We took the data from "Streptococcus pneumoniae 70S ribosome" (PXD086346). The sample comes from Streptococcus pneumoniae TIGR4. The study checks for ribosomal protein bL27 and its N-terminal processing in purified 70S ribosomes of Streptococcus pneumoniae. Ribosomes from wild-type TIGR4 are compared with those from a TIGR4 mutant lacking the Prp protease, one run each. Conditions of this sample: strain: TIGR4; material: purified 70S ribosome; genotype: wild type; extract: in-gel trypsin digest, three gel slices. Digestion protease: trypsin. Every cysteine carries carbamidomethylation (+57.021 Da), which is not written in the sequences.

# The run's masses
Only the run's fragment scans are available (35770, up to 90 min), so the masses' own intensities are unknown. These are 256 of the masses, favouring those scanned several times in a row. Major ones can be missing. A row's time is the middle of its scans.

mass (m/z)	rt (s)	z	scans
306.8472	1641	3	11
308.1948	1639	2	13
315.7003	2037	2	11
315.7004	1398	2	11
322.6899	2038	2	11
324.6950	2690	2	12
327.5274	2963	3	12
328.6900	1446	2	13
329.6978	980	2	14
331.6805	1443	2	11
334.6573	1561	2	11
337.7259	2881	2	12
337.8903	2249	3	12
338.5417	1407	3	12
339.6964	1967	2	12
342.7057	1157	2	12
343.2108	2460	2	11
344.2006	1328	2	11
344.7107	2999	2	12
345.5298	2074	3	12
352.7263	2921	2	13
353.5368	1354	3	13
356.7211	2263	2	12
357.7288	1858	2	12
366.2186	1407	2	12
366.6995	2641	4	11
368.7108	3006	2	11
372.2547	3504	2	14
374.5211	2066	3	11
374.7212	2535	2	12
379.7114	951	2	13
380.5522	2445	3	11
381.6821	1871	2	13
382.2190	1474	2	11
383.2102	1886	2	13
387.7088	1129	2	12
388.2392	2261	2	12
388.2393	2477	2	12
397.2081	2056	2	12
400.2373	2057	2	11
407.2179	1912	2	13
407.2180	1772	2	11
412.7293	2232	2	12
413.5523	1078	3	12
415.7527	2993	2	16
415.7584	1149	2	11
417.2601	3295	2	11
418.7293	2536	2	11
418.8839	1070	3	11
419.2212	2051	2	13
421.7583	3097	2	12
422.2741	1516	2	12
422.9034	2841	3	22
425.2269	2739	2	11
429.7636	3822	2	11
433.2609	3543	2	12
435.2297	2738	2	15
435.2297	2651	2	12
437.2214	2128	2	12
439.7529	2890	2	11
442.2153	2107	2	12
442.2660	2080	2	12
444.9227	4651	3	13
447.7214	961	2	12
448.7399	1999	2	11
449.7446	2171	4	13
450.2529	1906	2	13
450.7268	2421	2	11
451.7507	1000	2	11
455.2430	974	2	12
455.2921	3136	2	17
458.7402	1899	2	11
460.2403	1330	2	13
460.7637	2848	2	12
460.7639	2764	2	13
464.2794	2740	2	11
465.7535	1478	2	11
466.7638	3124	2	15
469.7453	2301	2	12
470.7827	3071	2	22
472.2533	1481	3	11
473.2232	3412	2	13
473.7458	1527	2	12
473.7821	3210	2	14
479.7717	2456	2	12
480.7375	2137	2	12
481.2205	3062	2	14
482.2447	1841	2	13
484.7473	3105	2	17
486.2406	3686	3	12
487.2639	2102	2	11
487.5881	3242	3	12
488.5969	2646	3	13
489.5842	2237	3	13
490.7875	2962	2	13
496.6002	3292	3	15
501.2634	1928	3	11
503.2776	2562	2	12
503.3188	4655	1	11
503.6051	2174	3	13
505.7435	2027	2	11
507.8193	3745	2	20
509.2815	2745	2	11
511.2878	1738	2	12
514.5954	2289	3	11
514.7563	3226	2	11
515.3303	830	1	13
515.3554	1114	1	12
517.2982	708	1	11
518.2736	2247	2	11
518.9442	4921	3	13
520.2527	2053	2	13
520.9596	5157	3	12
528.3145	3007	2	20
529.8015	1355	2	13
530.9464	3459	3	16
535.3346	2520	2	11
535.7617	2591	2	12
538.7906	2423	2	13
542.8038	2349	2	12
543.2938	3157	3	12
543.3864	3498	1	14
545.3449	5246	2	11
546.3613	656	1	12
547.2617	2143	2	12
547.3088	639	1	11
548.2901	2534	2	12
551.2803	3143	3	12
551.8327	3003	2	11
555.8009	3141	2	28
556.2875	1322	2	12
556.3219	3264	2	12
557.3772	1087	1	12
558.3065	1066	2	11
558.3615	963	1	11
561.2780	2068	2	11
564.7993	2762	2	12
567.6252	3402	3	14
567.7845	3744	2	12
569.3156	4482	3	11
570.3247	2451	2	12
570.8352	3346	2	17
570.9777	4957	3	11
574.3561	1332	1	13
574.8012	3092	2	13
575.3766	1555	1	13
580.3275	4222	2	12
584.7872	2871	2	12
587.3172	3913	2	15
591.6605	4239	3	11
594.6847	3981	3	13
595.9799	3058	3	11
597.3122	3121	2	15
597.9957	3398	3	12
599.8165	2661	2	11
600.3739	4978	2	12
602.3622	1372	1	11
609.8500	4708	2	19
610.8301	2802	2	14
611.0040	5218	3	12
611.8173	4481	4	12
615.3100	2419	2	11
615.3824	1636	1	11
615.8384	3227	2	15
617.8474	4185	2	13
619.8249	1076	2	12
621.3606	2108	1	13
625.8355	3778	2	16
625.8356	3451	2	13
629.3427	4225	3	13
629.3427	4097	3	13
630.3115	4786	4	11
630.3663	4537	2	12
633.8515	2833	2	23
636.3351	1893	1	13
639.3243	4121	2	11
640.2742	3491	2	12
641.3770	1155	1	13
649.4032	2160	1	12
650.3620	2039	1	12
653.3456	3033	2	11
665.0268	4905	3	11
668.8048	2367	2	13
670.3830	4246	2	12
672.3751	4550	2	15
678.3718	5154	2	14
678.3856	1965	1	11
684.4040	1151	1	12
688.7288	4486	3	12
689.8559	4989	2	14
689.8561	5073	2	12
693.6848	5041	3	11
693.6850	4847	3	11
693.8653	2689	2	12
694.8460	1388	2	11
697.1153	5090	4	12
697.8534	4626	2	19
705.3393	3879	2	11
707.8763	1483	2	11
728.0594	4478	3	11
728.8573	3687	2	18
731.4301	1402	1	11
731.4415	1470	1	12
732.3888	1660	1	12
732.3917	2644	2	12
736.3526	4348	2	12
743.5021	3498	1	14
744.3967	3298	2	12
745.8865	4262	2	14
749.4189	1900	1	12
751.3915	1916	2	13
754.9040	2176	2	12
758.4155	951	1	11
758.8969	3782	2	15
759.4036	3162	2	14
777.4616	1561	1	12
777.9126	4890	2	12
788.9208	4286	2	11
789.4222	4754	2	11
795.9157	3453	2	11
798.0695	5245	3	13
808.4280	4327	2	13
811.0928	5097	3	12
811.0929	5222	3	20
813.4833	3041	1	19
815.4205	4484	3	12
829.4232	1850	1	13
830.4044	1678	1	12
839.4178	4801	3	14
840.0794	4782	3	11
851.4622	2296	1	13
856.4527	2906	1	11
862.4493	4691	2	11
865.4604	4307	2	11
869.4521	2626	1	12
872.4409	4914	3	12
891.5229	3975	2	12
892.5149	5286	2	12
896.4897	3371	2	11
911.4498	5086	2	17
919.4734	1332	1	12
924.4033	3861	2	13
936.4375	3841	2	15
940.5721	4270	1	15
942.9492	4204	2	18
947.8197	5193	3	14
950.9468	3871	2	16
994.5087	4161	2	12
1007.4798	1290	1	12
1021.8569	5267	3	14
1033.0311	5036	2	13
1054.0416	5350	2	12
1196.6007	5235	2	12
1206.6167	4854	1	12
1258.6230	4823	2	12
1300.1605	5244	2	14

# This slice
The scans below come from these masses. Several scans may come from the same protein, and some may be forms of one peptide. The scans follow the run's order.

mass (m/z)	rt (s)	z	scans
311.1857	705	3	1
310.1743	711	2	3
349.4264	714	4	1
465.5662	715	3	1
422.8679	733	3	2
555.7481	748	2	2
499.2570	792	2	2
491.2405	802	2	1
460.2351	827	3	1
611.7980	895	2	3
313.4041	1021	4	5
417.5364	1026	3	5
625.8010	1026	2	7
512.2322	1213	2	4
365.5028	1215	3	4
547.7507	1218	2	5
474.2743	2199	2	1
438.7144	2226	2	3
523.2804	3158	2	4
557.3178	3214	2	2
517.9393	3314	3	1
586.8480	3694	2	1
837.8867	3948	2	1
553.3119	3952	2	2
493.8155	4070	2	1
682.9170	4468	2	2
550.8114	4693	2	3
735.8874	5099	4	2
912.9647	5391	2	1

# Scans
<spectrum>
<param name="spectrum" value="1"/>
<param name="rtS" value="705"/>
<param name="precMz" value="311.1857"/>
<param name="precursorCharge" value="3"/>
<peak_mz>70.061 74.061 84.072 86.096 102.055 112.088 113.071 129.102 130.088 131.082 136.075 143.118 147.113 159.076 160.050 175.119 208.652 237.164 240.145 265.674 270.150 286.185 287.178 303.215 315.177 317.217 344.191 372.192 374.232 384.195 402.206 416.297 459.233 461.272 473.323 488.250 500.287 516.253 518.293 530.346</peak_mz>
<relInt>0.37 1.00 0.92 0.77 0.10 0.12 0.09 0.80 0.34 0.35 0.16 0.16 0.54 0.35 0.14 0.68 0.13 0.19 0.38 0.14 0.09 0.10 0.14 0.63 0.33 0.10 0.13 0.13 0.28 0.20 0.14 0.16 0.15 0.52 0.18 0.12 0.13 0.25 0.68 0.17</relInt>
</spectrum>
Ion assignments:
Imm-T: 74.061
Imm-L/I: 86.096
y1: 175.119
y2: 303.215
b2-H2O: 240.145
b3: 315.177
b6: 516.253
b4-H2O: 384.195
y4 2+: 237.164
y4: 473.323
y5: 530.346
y3: 416.297
b5: 459.233
a3: 287.178
y5 2+: 265.674
b4: 402.206
y3 2+: 208.652
Imm-R-NH3: 112.088
y2-NH3: 286.185
Assignment: RTGSGGLKR 0.99
Source protein: Large ribosomal subunit protein bL35 (rpmI, P66278)

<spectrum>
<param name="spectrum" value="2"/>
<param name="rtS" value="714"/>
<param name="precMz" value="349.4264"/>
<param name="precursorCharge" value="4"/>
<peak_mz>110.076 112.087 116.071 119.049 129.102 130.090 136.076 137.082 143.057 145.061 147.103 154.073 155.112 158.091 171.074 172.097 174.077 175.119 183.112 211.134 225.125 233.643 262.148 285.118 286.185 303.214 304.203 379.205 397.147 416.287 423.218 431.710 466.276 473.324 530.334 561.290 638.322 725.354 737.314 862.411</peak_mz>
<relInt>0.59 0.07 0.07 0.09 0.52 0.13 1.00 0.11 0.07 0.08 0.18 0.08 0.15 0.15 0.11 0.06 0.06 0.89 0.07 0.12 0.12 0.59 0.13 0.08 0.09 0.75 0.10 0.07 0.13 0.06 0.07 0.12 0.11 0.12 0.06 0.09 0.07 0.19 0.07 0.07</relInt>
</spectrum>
Ion assignments:
Imm-Y: 136.076
y1: 175.119
y2: 303.214
y3 2+: 233.643
y6: 725.354
y1-NH3: 158.091
int(HSGD): 397.147
y3-NH3 2+: 225.125
y7 2+: 431.710
y3: 466.276
y2-NH3: 286.185
int(SG): 145.061
Imm-R-NH3: 112.087
y5: 638.322
b2-NH3: 183.112
y7: 862.411
Assignment: KASM(ox)VHSGDYKR 0.99
Source protein: Large ribosomal subunit protein bL35 (rpmI, P66278)

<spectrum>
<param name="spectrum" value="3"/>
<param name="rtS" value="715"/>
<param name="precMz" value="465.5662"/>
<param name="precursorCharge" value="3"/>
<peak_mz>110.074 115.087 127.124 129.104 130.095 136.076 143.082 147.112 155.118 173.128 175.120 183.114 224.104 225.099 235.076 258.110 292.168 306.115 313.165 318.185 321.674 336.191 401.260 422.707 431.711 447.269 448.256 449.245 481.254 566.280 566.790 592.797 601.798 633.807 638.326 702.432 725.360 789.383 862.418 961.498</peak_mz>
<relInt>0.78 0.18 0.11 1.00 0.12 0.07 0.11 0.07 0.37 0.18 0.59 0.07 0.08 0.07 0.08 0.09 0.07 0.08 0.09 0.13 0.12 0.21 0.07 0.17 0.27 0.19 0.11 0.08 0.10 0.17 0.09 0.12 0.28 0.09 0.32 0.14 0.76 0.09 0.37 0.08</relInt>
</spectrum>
The same neutral mass as scan 2, in a different charge state and at about the same time. Shared peaks include scan 2's y1, y5, y6, y7 and y7 2+.
Ion assignments:
Imm-H: 110.074
y6: 725.360
y1: 175.120
y7: 862.418
y5: 638.326
b11-H2O 2+: 601.798
y7 2+: 431.711
y7-H2O 2+: 422.707
y8 2+: 481.254
y11 2+: 633.807
y8: 961.498
int(ASM(ox)): 306.115
y3-NH3: 449.245
int(SM(ox)): 235.076
b2-NH3: 183.114
int(YK): 292.168
Imm-Y: 136.076
int(HS): 225.099
Assignment: KASM(ox)VHSGDYKR 0.99
Source protein: Large ribosomal subunit protein bL35 (rpmI, P66278)

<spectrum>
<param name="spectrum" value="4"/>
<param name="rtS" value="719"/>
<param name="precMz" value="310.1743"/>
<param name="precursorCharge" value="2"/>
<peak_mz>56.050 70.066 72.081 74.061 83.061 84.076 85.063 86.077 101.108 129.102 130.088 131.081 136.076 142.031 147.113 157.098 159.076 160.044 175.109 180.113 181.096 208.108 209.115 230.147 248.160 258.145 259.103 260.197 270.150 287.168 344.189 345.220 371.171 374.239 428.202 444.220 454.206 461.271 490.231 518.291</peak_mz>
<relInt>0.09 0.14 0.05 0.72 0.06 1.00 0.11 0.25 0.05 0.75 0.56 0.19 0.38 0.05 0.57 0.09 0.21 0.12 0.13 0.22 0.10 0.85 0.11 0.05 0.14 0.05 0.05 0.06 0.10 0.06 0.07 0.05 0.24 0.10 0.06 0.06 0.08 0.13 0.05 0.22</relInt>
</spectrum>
Ion assignments:
y1-H2O: 129.102
a1: 74.061
y1: 147.113
y1-NH3: 130.088
y6: 518.291
b2: 159.076
a2: 131.081
y5: 461.271
y4: 374.239
y2: 260.197
int(GSGG): 259.103
Imm-K: 101.108
Assignment: TGSGGLK 0.85
Source protein: Large ribosomal subunit protein bL35 (rpmI, P66278)

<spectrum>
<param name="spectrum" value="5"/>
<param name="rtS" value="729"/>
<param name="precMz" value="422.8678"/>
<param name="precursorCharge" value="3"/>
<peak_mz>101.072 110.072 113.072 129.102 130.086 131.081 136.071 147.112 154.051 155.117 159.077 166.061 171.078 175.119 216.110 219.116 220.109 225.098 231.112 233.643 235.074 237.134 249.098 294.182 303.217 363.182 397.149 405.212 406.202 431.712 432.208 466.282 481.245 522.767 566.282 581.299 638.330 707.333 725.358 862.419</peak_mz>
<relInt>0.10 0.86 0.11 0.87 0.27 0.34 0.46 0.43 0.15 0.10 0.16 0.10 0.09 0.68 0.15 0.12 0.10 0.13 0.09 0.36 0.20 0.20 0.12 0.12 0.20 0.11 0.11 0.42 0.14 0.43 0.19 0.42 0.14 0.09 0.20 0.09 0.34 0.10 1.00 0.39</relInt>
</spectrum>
Compared with scan 2, this peptide measures about 128.09 Da lighter. Recurring here: scan 2's y1, y2, y3, y3 2+, y5, y6, y7 and y7 2+.
Ion assignments:
y6: 725.358
Imm-H: 110.072
y1: 175.119
y7 2+: 431.712
y3: 466.282
y7: 862.419
y3 2+: 233.643
a2: 131.081
y5: 638.330
int(SM(ox)): 235.074
int(VH): 237.134
y2: 303.217
b2: 159.077
y8 2+: 481.245
int(HS): 225.098
y6 2+: 363.182
int(HSGD): 397.149
y4: 581.299
Assignment: ASM(ox)VHSGDYKR 0.99
Source protein: Large ribosomal subunit protein bL35 (rpmI, P66278)

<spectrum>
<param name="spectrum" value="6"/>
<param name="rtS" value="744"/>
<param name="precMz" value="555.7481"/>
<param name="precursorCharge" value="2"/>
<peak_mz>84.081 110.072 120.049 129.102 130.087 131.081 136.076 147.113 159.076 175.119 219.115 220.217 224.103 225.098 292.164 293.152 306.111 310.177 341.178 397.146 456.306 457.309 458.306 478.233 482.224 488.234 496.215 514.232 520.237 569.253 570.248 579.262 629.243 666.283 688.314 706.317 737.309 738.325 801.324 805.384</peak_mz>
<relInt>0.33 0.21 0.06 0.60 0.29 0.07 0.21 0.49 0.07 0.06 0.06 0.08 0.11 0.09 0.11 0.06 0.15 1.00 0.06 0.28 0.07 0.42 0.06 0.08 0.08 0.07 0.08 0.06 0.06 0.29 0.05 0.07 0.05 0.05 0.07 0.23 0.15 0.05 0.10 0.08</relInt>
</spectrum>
Compared with scan 5, this peptide measures about 156.10 Da lighter. The peaks in common include that scan's b2. Moved by the same mass: that scan's y2 to 147.113 (y1 here), y3 to 310.177 (y2 here), y5 to 482.224 (y4 here), y6 to 569.253 (y5 here), y7 to 706.317 (y6 here).
Ion assignments:
y2: 310.177
y1-H2O: 129.102
y1: 147.113
Imm-K-NH3: 84.081
y1-NH3: 130.087
y5: 569.253
int(HSGD): 397.146
y6: 706.317
Imm-H: 110.072
Imm-Y: 136.076
b3: 306.111
y2-H2O: 292.164
b8: 801.324
int(HS): 225.098
y4: 482.224
y7: 805.384
b2: 159.076
y6-H2O: 688.314
y9-CH4SO 2+: 488.234
a2: 131.081
y2-NH3: 293.152
y9 2+: 520.237
Assignment: ASM(ox)VHSGDYK 0.99
Source protein: Large ribosomal subunit protein bL35 (rpmI, P66278)

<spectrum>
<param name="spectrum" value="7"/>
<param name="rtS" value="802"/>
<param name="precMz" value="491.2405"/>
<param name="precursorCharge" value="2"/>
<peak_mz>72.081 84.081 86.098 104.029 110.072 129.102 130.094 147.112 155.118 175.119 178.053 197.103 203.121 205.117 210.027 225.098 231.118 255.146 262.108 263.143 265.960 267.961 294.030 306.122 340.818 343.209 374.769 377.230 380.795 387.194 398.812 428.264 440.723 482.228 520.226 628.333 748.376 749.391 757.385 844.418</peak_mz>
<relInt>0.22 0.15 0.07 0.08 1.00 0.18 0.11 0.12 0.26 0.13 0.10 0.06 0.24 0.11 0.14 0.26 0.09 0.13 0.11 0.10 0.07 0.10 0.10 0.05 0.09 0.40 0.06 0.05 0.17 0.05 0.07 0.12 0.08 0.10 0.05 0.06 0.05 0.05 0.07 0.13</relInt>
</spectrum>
Ion assignments:
Imm-H: 110.072
y3: 343.209
b2: 225.098
Imm-V: 72.081
y2-NH3: 255.146
y8: 844.418
y1: 175.119
y7: 757.385
a2: 197.103
Assignment: HSEAVDAPR 0.99
Source protein: Glutamyl-aminopeptidase (pepA, A0A0H2URN4)

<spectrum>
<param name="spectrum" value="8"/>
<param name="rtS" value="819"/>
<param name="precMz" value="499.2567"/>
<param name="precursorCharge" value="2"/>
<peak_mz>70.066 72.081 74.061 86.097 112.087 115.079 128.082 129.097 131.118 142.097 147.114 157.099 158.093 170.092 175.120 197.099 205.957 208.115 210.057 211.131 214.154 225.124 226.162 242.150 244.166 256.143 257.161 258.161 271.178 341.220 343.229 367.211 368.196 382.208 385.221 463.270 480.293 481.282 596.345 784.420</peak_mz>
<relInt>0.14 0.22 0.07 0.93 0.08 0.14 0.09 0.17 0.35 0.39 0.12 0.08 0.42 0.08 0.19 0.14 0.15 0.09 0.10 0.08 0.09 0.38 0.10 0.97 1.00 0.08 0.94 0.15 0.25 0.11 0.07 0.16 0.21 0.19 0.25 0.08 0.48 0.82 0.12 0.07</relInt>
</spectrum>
Ion assignments:
Imm-L/I: 86.097
y1: 147.114
y6: 596.345
Imm-T: 74.061
Assignment: GGTDAGAAHLK 0.60
Source protein: Glutamyl-aminopeptidase (pepA, A0A0H2URN4), if the peptide is right

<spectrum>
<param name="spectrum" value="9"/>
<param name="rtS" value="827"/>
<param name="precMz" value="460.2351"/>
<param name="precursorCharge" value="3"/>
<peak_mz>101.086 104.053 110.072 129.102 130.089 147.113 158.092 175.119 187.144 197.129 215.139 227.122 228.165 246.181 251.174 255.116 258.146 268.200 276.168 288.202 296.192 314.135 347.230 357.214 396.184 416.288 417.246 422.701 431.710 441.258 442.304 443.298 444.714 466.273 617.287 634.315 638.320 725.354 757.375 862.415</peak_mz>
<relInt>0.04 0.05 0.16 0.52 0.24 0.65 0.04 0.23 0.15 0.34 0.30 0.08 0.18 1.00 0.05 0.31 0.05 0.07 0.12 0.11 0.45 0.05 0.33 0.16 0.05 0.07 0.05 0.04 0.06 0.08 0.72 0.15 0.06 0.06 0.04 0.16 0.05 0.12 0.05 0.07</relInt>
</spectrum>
Compared with scan 2, the neutral mass is about 15.99 Da lighter. The peaks in common include that scan's y1, y3, y5, y6, y7 and y7 2+.
Ion assignments:
y1: 175.119
Imm-H: 110.072
y6: 725.354
y7: 862.415
y3: 466.273
y7 2+: 431.710
y5: 638.320
Imm-M: 104.053
y1-NH3: 158.092
y7-H2O 2+: 422.701
y11-NH3 2+: 617.287
Assignment: KASMVHSGDYKR 0.90
Source protein: Large ribosomal subunit protein bL35 (rpmI, P66278)

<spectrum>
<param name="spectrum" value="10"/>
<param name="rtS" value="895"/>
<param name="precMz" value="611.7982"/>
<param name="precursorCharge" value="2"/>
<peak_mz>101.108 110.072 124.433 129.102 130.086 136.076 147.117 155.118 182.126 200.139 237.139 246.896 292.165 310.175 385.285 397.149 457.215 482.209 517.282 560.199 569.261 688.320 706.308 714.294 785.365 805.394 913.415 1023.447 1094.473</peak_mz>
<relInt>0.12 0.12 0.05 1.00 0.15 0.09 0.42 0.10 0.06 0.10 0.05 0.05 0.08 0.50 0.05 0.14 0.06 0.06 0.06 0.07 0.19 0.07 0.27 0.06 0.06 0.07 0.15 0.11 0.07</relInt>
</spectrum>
Relative to scan 9, this peptide measures about 156.10 Da lighter. Moved by the same mass: scan 9's y3 to 310.175 (y2 here), y6 to 569.261 (y5 here), y7 to 706.308 (y6 here).
Ion assignments:
y1-H2O: 129.102
y2: 310.175
y6: 706.308
y5: 569.261
b9: 913.415
y1-NH3: 130.086
int(HSGD): 397.149
a1: 101.108
Imm-H: 110.072
y9: 1023.447
b2: 200.139
Imm-Y: 136.076
y2-H2O: 292.165
y10: 1094.473
y7: 805.394
b9 2+: 457.215
b5: 517.282
b2-H2O: 182.126
Assignment: KASMVHSGDYK 0.99
Source protein: Large ribosomal subunit protein bL35 (rpmI, P66278)

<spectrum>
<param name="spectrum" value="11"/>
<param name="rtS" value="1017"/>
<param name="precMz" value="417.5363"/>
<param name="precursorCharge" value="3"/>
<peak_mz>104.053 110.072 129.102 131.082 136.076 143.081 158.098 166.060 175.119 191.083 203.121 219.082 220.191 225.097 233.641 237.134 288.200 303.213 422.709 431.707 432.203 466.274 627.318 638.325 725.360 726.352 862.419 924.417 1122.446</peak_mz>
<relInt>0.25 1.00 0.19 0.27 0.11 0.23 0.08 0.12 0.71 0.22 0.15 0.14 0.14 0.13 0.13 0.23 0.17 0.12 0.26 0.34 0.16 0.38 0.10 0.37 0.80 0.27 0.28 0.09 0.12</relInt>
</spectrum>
Against scan 5, this peptide measures about 15.99 Da lighter. Recurring here: that scan's y1, y2, y3, y3 2+, y5, y6, y7 and y7 2+.
Ion assignments:
Imm-H: 110.072
y6: 725.360
y1: 175.119
y3: 466.274
y5: 638.325
y7 2+: 431.707
y7: 862.419
a2: 131.082
y7-H2O 2+: 422.709
Imm-M: 104.053
int(VH): 237.134
int(HS): 225.097
y3 2+: 233.641
y2: 303.213
Imm-Y: 136.076
Assignment: ASMVHSGDYKR 0.99
Source protein: Large ribosomal subunit protein bL35 (rpmI, P66278)

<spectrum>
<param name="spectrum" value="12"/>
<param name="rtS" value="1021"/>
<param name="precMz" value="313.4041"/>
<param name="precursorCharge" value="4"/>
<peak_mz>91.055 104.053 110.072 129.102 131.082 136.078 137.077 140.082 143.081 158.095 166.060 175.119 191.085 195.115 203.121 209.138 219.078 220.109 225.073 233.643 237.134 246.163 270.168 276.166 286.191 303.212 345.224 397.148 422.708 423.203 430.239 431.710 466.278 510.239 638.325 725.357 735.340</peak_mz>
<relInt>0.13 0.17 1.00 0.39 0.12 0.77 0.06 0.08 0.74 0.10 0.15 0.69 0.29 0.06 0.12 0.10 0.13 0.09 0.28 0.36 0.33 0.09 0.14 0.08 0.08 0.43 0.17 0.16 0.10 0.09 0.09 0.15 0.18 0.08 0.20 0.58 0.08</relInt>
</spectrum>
Same neutral mass as scan 11, at another charge and at about the same time. The peaks in common include scan 11's y1, y2, y3, y3 2+, y5, y6 and y7 2+.
Ion assignments:
Imm-H: 110.072
Imm-Y: 136.078
y1: 175.119
y6: 725.357
y2: 303.212
y3 2+: 233.643
int(VH): 237.134
int(SM-CO): 191.085
y5: 638.325
y3: 466.278
Imm-M: 104.053
int(HSGD): 397.148
y7 2+: 431.710
int(SM): 219.078
a2: 131.082
y7-H2O 2+: 422.708
int(VH-CO): 209.138
y1-NH3: 158.095
y7-NH3 2+: 423.203
y2-NH3: 286.191
Assignment: ASMVHSGDYKR 0.99
Source protein: Large ribosomal subunit protein bL35 (rpmI, P66278)

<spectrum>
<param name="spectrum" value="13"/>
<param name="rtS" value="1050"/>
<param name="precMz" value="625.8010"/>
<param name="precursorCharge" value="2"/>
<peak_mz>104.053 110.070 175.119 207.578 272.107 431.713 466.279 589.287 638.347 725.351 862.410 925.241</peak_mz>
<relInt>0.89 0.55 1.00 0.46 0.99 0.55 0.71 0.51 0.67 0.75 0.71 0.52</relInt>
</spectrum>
Same neutral mass as scan 12, at another charge and at about the same time. The peaks in common include scan 12's y1, y3, y6 and y7 2+.
Ion assignments:
y1: 175.119
b3-H2O: 272.107
Imm-M: 104.053
y6: 725.351
y3: 466.279
y7: 862.410
Imm-H: 110.070
y7 2+: 431.713
Assignment: ASMVHSGDYKR 0.90
Source protein: Large ribosomal subunit protein bL35 (rpmI, P66278)

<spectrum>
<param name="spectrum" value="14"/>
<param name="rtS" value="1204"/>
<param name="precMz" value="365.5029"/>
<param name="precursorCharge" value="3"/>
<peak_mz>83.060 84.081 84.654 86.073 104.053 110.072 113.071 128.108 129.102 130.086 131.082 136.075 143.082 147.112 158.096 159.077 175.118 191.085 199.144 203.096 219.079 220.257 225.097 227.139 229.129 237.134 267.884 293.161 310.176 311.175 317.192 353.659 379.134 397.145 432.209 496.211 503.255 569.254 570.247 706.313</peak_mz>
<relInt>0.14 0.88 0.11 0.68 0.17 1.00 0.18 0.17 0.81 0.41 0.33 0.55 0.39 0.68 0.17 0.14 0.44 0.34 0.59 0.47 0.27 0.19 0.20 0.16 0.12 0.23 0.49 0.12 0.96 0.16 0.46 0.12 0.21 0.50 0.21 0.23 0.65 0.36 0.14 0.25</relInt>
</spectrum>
Compared with scan 6, the neutral mass is about 15.99 Da lighter. Shared peaks include scan 6's b2, y1, y2, y5 and y6.
Ion assignments:
Imm-H: 110.072
y2: 310.176
Imm-K-NH3: 84.081
y1-H2O: 129.102
y1: 147.112
Imm-Y: 136.075
int(HSGD): 397.145
y1-NH3: 130.086
y5: 569.254
a2: 131.082
y6: 706.313
Imm-M: 104.053
b2: 159.077
y6 2+: 353.659
Assignment: ASMVHSGDYK 0.99
Source protein: Large ribosomal subunit protein bL35 (rpmI, P66278)

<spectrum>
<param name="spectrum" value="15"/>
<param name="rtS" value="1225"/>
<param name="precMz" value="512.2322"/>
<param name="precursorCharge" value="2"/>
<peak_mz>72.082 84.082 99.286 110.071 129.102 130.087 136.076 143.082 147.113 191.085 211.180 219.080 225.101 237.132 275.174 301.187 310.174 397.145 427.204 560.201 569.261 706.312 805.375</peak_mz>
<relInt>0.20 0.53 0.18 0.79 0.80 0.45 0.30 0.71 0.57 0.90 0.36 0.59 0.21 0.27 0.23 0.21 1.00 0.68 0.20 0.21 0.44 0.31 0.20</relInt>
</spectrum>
Relative to scan 14, this peptide measures about 71.04 Da lighter. The peaks in common include scan 14's y1, y2, y5 and y6.
Ion assignments:
y2: 310.174
a2: 191.085
y1-H2O: 129.102
Imm-H: 110.071
int(HSGD): 397.145
b2: 219.080
y1: 147.113
Imm-K-NH3: 84.082
y1-NH3: 130.087
y5: 569.261
y6: 706.312
Imm-Y: 136.076
int(VH): 237.132
Imm-V: 72.082
y7: 805.375
Assignment: SMVHSGDYK 0.99
Source protein: Large ribosomal subunit protein bL35 (rpmI, P66278)

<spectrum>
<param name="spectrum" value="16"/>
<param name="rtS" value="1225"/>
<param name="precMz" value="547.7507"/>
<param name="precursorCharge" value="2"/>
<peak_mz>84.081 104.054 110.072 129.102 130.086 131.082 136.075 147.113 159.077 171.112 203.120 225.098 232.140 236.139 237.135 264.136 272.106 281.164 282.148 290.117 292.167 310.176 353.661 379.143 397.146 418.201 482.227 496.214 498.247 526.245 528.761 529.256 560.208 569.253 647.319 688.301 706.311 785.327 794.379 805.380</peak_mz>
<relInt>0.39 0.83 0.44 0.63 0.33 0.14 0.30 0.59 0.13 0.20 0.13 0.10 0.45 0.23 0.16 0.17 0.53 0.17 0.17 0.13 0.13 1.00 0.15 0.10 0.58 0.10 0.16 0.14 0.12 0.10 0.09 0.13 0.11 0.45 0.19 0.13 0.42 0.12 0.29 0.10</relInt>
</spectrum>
The same neutral mass as scan 14, in a different charge state and at about the same time. Recurring here: scan 14's b2, y1, y2, y5, y6 and y6 2+.
Ion assignments:
y2: 310.176
Imm-M: 104.054
y1-H2O: 129.102
y1: 147.113
int(HSGD): 397.146
b3-H2O: 272.106
y5: 569.253
Imm-H: 110.072
y6: 706.311
Imm-K-NH3: 84.081
y1-NH3: 130.086
Imm-Y: 136.075
int(VH): 237.135
y4: 482.227
y6 2+: 353.661
a2: 131.082
y2-H2O: 292.167
b2: 159.077
b3: 290.117
y6-H2O: 688.301
b8: 785.327
a5: 498.247
int(HS): 225.098
b5: 526.245
y7: 805.380
Assignment: ASMVHSGDYK 0.99
Source protein: Large ribosomal subunit protein bL35 (rpmI, P66278)

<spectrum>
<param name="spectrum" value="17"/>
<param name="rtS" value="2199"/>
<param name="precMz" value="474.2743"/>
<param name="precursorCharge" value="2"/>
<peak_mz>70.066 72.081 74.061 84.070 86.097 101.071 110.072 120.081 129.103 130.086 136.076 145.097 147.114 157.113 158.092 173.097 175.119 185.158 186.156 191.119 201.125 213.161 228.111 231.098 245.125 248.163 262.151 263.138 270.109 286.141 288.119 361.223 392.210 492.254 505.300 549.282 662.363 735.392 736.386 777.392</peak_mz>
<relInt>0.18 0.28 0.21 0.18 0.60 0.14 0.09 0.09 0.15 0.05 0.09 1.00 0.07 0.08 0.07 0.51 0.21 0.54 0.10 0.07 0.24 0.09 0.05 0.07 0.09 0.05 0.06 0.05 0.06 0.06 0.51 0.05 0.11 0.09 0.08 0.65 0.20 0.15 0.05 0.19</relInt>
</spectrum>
Ion assignments:
Imm-L/I: 86.097
Imm-V: 72.081
Imm-T: 74.061
y1-H2O: 129.103
y7: 735.392
b2: 213.161
y5: 505.300
y1: 147.114
y1-NH3: 130.086
y2: 248.163
Assignment: LVTELGSTK 0.99
Source protein: Phosphoesterase (SP_1879, A0A0H2URP5)
Apparently also in the isolation window: TADIGMVSR/2 at m/z 475.24, with y1 175.119, y2 262.151, b3 288.119, y3 361.223, y5 549.282, y7 777.392

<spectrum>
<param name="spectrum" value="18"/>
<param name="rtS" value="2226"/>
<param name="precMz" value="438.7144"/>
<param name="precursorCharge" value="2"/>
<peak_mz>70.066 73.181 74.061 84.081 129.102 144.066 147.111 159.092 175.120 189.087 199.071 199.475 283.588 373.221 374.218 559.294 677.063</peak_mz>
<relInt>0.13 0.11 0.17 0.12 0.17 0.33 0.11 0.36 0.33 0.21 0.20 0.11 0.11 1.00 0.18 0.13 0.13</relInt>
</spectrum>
Ion assignments:
y3: 373.221
Imm-W: 159.092
y1: 175.120
a2: 189.087
b2-H2O: 199.071
Imm-T: 74.061
Imm-P: 70.066
y4: 559.294
Assignment: DTTWPTR 0.60
Source protein: Preprotein translocase, SecE subunit (SP_2008, A0A0H2URR7), if the peptide is right

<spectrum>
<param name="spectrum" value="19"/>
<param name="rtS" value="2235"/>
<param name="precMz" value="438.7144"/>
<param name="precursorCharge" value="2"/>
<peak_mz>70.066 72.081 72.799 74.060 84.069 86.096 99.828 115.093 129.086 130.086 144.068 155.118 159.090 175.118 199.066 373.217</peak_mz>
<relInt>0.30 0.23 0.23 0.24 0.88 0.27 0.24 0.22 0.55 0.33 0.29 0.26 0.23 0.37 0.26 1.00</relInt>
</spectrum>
Ion assignments: -
Assignment: unknown

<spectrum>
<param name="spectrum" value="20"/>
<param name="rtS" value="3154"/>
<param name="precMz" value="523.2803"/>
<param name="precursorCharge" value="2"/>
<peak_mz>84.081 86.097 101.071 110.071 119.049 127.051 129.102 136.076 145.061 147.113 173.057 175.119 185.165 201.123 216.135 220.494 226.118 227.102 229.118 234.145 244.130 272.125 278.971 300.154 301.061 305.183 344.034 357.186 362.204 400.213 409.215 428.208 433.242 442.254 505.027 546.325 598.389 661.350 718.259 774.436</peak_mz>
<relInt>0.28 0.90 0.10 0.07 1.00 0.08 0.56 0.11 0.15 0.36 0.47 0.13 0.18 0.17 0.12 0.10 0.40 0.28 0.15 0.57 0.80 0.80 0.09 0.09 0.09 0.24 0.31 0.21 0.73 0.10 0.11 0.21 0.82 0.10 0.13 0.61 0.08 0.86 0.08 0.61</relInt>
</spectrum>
Ion assignments: -
Assignment: no peptide assigned

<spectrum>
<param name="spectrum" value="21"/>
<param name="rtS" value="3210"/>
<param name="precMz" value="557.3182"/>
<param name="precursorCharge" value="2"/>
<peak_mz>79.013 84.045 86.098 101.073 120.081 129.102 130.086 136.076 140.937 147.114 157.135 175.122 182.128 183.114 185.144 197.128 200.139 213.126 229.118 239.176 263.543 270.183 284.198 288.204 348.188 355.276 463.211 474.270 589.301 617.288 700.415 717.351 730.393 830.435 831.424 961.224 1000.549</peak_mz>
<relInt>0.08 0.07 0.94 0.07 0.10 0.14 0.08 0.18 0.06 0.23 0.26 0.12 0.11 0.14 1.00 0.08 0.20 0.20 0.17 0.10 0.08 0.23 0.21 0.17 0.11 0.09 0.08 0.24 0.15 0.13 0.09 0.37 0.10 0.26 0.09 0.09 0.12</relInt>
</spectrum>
Ion assignments:
Imm-L/I: 86.098
y6: 717.351
y7: 830.435
a2: 157.135
y4: 474.270
b3: 284.198
y2: 288.204
y5: 589.301
y1: 175.122
y9: 1000.549
Imm-E-H2O: 84.045
Imm-Q: 101.073
Assignment: IAVLQDGEIR 0.99
Source protein: ABC-type quaternary amine transporter (proV, A0A0H2URQ9)

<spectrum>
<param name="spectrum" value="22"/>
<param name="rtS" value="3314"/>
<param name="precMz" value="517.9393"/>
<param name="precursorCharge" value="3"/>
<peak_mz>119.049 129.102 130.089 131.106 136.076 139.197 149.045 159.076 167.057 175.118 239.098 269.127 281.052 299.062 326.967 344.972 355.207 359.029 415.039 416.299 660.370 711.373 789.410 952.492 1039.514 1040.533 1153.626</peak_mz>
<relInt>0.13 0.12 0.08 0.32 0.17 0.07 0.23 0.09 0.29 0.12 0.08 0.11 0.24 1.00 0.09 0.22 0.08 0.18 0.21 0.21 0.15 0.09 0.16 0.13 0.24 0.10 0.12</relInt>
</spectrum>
Ion assignments:
y8: 1039.514
y3: 416.299
Imm-Y: 136.076
y6: 789.410
y5: 660.370
y7: 952.492
y1-H2O: 129.102
y1-NH3: 130.089
Assignment: IQSALSYEEDLRK 0.90
Source protein: Glycine--tRNA ligase beta subunit (glyS, Q97PW6)

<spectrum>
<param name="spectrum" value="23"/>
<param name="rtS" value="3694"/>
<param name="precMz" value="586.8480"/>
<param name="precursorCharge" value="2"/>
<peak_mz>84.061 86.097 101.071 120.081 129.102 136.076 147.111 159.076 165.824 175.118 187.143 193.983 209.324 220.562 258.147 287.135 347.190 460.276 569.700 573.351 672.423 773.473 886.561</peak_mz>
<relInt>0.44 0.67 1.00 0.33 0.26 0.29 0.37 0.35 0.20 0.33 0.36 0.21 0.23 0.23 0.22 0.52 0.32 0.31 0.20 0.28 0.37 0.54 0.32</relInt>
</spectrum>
Ion assignments:
Imm-Q: 101.071
Imm-L/I: 86.097
y7: 773.473
b3: 287.135
y1: 147.111
y6: 672.423
b2: 159.076
y8: 886.561
y3: 347.190
y4: 460.276
y5: 573.351
y1-H2O: 129.102
y2-H2O: 258.147
Assignment: TGQITVLLAEK 0.99
Source protein: Glycine--tRNA ligase beta subunit (glyS, Q97PW6)

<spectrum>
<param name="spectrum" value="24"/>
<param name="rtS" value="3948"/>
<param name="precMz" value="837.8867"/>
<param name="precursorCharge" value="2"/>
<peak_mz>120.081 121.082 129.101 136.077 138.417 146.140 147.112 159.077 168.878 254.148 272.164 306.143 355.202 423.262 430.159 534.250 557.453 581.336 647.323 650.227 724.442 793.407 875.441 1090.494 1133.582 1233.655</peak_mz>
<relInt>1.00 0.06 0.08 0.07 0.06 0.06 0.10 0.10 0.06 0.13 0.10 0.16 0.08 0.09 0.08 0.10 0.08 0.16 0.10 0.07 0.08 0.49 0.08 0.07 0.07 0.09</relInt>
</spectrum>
Ion assignments:
Imm-F: 120.081
y7: 793.407
y5: 581.336
b3: 306.143
b2: 159.077
y1: 147.112
y3: 423.262
y1-H2O: 129.101
int(DQAD): 430.159
y10-NH3: 1090.494
Imm-Y: 136.077
Imm-F M+1: 121.082
Assignment: TGFFDQADPDGTYLK 0.90
Source protein: Oxidoreductase, short chain dehydrogenase/reductase family (SP_0675, A0A0H2UP37)

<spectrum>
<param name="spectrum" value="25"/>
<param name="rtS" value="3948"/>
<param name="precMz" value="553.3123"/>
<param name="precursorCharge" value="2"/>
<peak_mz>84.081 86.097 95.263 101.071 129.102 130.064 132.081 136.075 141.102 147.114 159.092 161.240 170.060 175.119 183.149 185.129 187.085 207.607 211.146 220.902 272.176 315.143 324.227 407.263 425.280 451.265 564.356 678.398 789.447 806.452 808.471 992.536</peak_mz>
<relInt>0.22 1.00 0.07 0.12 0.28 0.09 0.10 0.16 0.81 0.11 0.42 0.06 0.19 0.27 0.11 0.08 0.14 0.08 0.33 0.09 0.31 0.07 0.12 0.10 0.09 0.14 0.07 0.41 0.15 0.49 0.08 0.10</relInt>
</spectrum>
Ion assignments:
Imm-L/I: 86.097
y6: 806.452
Imm-W: 159.092
y5: 678.398
a2: 272.176
y1: 175.119
Imm-Y: 136.075
y3: 451.265
Imm-Q: 101.071
y7: 992.536
y4: 564.356
Assignment: IWQNLYLR 0.99
Source protein: ABC transporter, permease protein (SP_0523, A0A0H2UNU6)

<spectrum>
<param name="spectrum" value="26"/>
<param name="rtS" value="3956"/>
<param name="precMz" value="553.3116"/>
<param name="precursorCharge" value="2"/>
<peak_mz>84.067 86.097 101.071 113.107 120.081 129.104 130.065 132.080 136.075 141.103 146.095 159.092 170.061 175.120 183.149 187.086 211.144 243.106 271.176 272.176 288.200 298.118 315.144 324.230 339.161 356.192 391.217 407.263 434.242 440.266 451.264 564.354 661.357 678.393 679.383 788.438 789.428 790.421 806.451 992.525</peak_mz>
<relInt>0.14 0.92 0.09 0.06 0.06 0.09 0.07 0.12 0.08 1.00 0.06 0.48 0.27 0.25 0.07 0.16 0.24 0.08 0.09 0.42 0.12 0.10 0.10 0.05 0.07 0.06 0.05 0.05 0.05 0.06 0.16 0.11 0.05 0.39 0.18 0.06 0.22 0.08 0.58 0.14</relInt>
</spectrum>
Same precursor as scan 25 and at about the same time. Recurring here: that scan's y1, y3, y4, y5, y6 and y7.
Ion assignments:
Imm-L/I: 86.097
y6: 806.451
Imm-W: 159.092
a2: 272.176
y5: 678.393
y1: 175.120
y6-NH3: 789.428
y3: 451.264
y7: 992.525
y2: 288.200
y4: 564.354
int(WQ): 315.144
y2-NH3: 271.176
Imm-Q: 101.071
Imm-Y: 136.075
int(QNL): 356.192
y3-NH3: 434.242
y5-NH3: 661.357
Assignment: IWQNLYLR 0.99
Source protein: ABC transporter, permease protein (SP_0523, A0A0H2UNU6)

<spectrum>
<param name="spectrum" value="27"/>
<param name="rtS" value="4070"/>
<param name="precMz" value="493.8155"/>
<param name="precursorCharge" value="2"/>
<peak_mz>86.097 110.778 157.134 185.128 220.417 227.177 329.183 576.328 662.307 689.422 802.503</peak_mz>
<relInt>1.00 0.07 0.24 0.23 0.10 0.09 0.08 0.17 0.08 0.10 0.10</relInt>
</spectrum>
Ion assignments:
Imm-L/I: 86.097
a2: 157.134
b2: 185.128
y5: 576.328
y6: 689.422
y7: 802.503
int(IL): 227.177
int(LSQ): 329.183
Assignment: LAILSQLTK 0.90
Source protein: Glycine--tRNA ligase beta subunit (glyS, Q97PW6)

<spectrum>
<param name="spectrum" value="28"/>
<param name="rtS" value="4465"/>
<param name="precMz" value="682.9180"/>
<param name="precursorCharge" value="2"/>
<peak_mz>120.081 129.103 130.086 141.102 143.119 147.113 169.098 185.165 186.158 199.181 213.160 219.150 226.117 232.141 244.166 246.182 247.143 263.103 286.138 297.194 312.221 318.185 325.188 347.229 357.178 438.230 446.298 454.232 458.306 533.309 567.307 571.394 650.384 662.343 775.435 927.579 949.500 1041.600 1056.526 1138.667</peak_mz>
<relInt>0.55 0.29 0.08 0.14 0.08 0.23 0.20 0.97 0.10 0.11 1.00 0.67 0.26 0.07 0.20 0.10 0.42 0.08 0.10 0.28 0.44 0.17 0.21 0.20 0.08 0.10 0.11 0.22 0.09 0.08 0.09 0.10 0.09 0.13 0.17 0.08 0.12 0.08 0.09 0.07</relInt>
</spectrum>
Ion assignments:
a2: 199.181
y5: 571.394
y4: 458.306
y8: 927.579
y9: 1041.600
y2: 232.141
y10: 1138.667
Assignment: LLPNDQLILLGR 0.90
Source protein: Oxidoreductase, short chain dehydrogenase/reductase family (SP_0675, A0A0H2UP37)

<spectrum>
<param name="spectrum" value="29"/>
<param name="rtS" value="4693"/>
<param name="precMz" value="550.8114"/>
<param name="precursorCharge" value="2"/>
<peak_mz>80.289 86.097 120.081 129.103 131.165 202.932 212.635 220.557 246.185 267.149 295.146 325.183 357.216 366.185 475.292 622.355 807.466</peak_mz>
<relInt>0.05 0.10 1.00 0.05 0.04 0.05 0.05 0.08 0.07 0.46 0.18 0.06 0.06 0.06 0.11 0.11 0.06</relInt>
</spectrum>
Ion assignments:
Imm-F: 120.081
a2: 267.149
b2: 295.146
y5: 622.355
y4: 475.292
Imm-L/I: 86.097
y2: 246.185
y3-NH3: 357.216
b3: 366.185
y1-H2O: 129.103
Assignment: FFALFTQVK 0.99
Source protein: ABC transporter, permease protein (SP_0523, A0A0H2UNU6)

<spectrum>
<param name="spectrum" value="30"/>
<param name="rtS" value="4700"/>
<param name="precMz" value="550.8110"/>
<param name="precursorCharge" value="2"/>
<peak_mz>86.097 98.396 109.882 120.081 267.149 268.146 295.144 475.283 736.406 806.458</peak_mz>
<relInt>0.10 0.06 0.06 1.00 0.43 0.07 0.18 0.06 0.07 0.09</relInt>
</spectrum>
Ion assignments:
Imm-F: 120.081
a2: 267.149
b2: 295.144
Imm-L/I: 86.097
y4: 475.283
Assignment: FFALFTQVK 0.90
Source protein: ABC transporter, permease protein (SP_0523, A0A0H2UNU6)

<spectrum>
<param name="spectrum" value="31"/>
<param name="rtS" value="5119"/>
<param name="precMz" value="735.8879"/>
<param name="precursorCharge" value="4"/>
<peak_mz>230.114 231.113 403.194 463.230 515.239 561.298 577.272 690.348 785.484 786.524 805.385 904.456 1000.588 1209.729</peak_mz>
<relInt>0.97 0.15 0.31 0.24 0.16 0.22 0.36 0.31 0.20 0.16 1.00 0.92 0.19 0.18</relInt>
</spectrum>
Ion assignments: -
Assignment: not identified

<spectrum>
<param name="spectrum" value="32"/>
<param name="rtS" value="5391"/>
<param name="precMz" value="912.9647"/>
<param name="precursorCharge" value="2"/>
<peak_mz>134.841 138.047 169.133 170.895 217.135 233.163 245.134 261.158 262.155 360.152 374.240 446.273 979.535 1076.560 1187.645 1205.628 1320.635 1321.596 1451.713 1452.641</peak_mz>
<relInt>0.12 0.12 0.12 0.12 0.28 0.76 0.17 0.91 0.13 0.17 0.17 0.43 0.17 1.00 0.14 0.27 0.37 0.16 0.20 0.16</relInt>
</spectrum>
Ion assignments:
y10: 1076.560
b2: 261.158
a2: 233.163
y4: 446.273
y12: 1320.635
y11: 1205.628
y9: 979.535
b3: 374.240
y2: 262.155
Assignment: IFLMDEPFSALDAISR 0.99
Source protein: ABC-type quaternary amine transporter (proV, A0A0H2URQ9)

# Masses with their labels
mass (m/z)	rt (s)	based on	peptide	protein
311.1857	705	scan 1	RTGSGGLKR	rpmI
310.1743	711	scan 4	TGSGGLK	rpmI
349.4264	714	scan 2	KASM(ox)VHSGDYKR	rpmI
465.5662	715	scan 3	KASM(ox)VHSGDYKR	rpmI
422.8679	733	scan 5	ASM(ox)VHSGDYKR	rpmI
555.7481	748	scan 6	ASM(ox)VHSGDYK	rpmI
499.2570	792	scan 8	GGTDAGAAHLK (uncertain)	pepA, if the peptide is right
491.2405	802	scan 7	HSEAVDAPR	pepA
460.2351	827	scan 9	KASMVHSGDYKR	rpmI
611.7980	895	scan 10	KASMVHSGDYK	rpmI
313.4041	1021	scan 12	ASMVHSGDYKR	rpmI
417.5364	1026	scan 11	ASMVHSGDYKR	rpmI
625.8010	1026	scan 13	ASMVHSGDYKR	rpmI
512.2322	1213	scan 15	SMVHSGDYK	rpmI
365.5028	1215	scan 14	ASMVHSGDYK	rpmI
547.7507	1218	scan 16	ASMVHSGDYK	rpmI
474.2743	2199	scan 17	LVTELGSTK	Phosphoesterase (A0A0H2URP5)
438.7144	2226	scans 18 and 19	DTTWPTR (uncertain)	Preprotein translocase, SecE subunit (A0A0H2URR7), if the peptide is right
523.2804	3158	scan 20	no label	-
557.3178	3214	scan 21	IAVLQDGEIR	proV
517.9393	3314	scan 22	IQSALSYEEDLRK	glyS
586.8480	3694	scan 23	TGQITVLLAEK	glyS
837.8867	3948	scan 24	TGFFDQADPDGTYLK	Oxidoreductase, short chain dehydrogenase/reductase family (A0A0H2UP37)
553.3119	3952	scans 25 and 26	IWQNLYLR	ABC transporter, permease protein (A0A0H2UNU6)
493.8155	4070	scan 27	LAILSQLTK	glyS
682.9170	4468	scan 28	LLPNDQLILLGR	Oxidoreductase, short chain dehydrogenase/reductase family (A0A0H2UP37)
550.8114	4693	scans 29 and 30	FFALFTQVK	ABC transporter, permease protein (A0A0H2UNU6)
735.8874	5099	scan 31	no label	-
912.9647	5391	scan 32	IFLMDEPFSALDAISR	proV

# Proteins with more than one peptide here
- Scans 1, 2, 3, 4, 5, 6, 9, 10, 11, 12, 13, 14, 15 and 16: 7 peptides of Large ribosomal subunit protein bL35 (rpmI, P66278). These scans cover residues 16-24 and 46-57 of its 66 residues.
- Scans 21 and 32: 2 peptides of ABC-type quaternary amine transporter (proV, A0A0H2URQ9). These scans cover residues 156-171 and 206-215 of its 242 residues.
- Scans 22, 23 and 27: 3 peptides of Glycine--tRNA ligase beta subunit (glyS, Q97PW6). These scans cover residues 196-208, 364-374 and 656-664 of its 678 residues.
- Scans 24 and 28: 2 peptides of Oxidoreductase, short chain dehydrogenase/reductase family (SP_0675, A0A0H2UP37). These scans cover residues 20-31 and 179-193 of its 251 residues.
- Scans 25, 26, 29 and 30: 2 peptides of ABC transporter, permease protein (SP_0523, A0A0H2UNU6). These scans cover residues 180-188 and 214-221 of its 349 residues.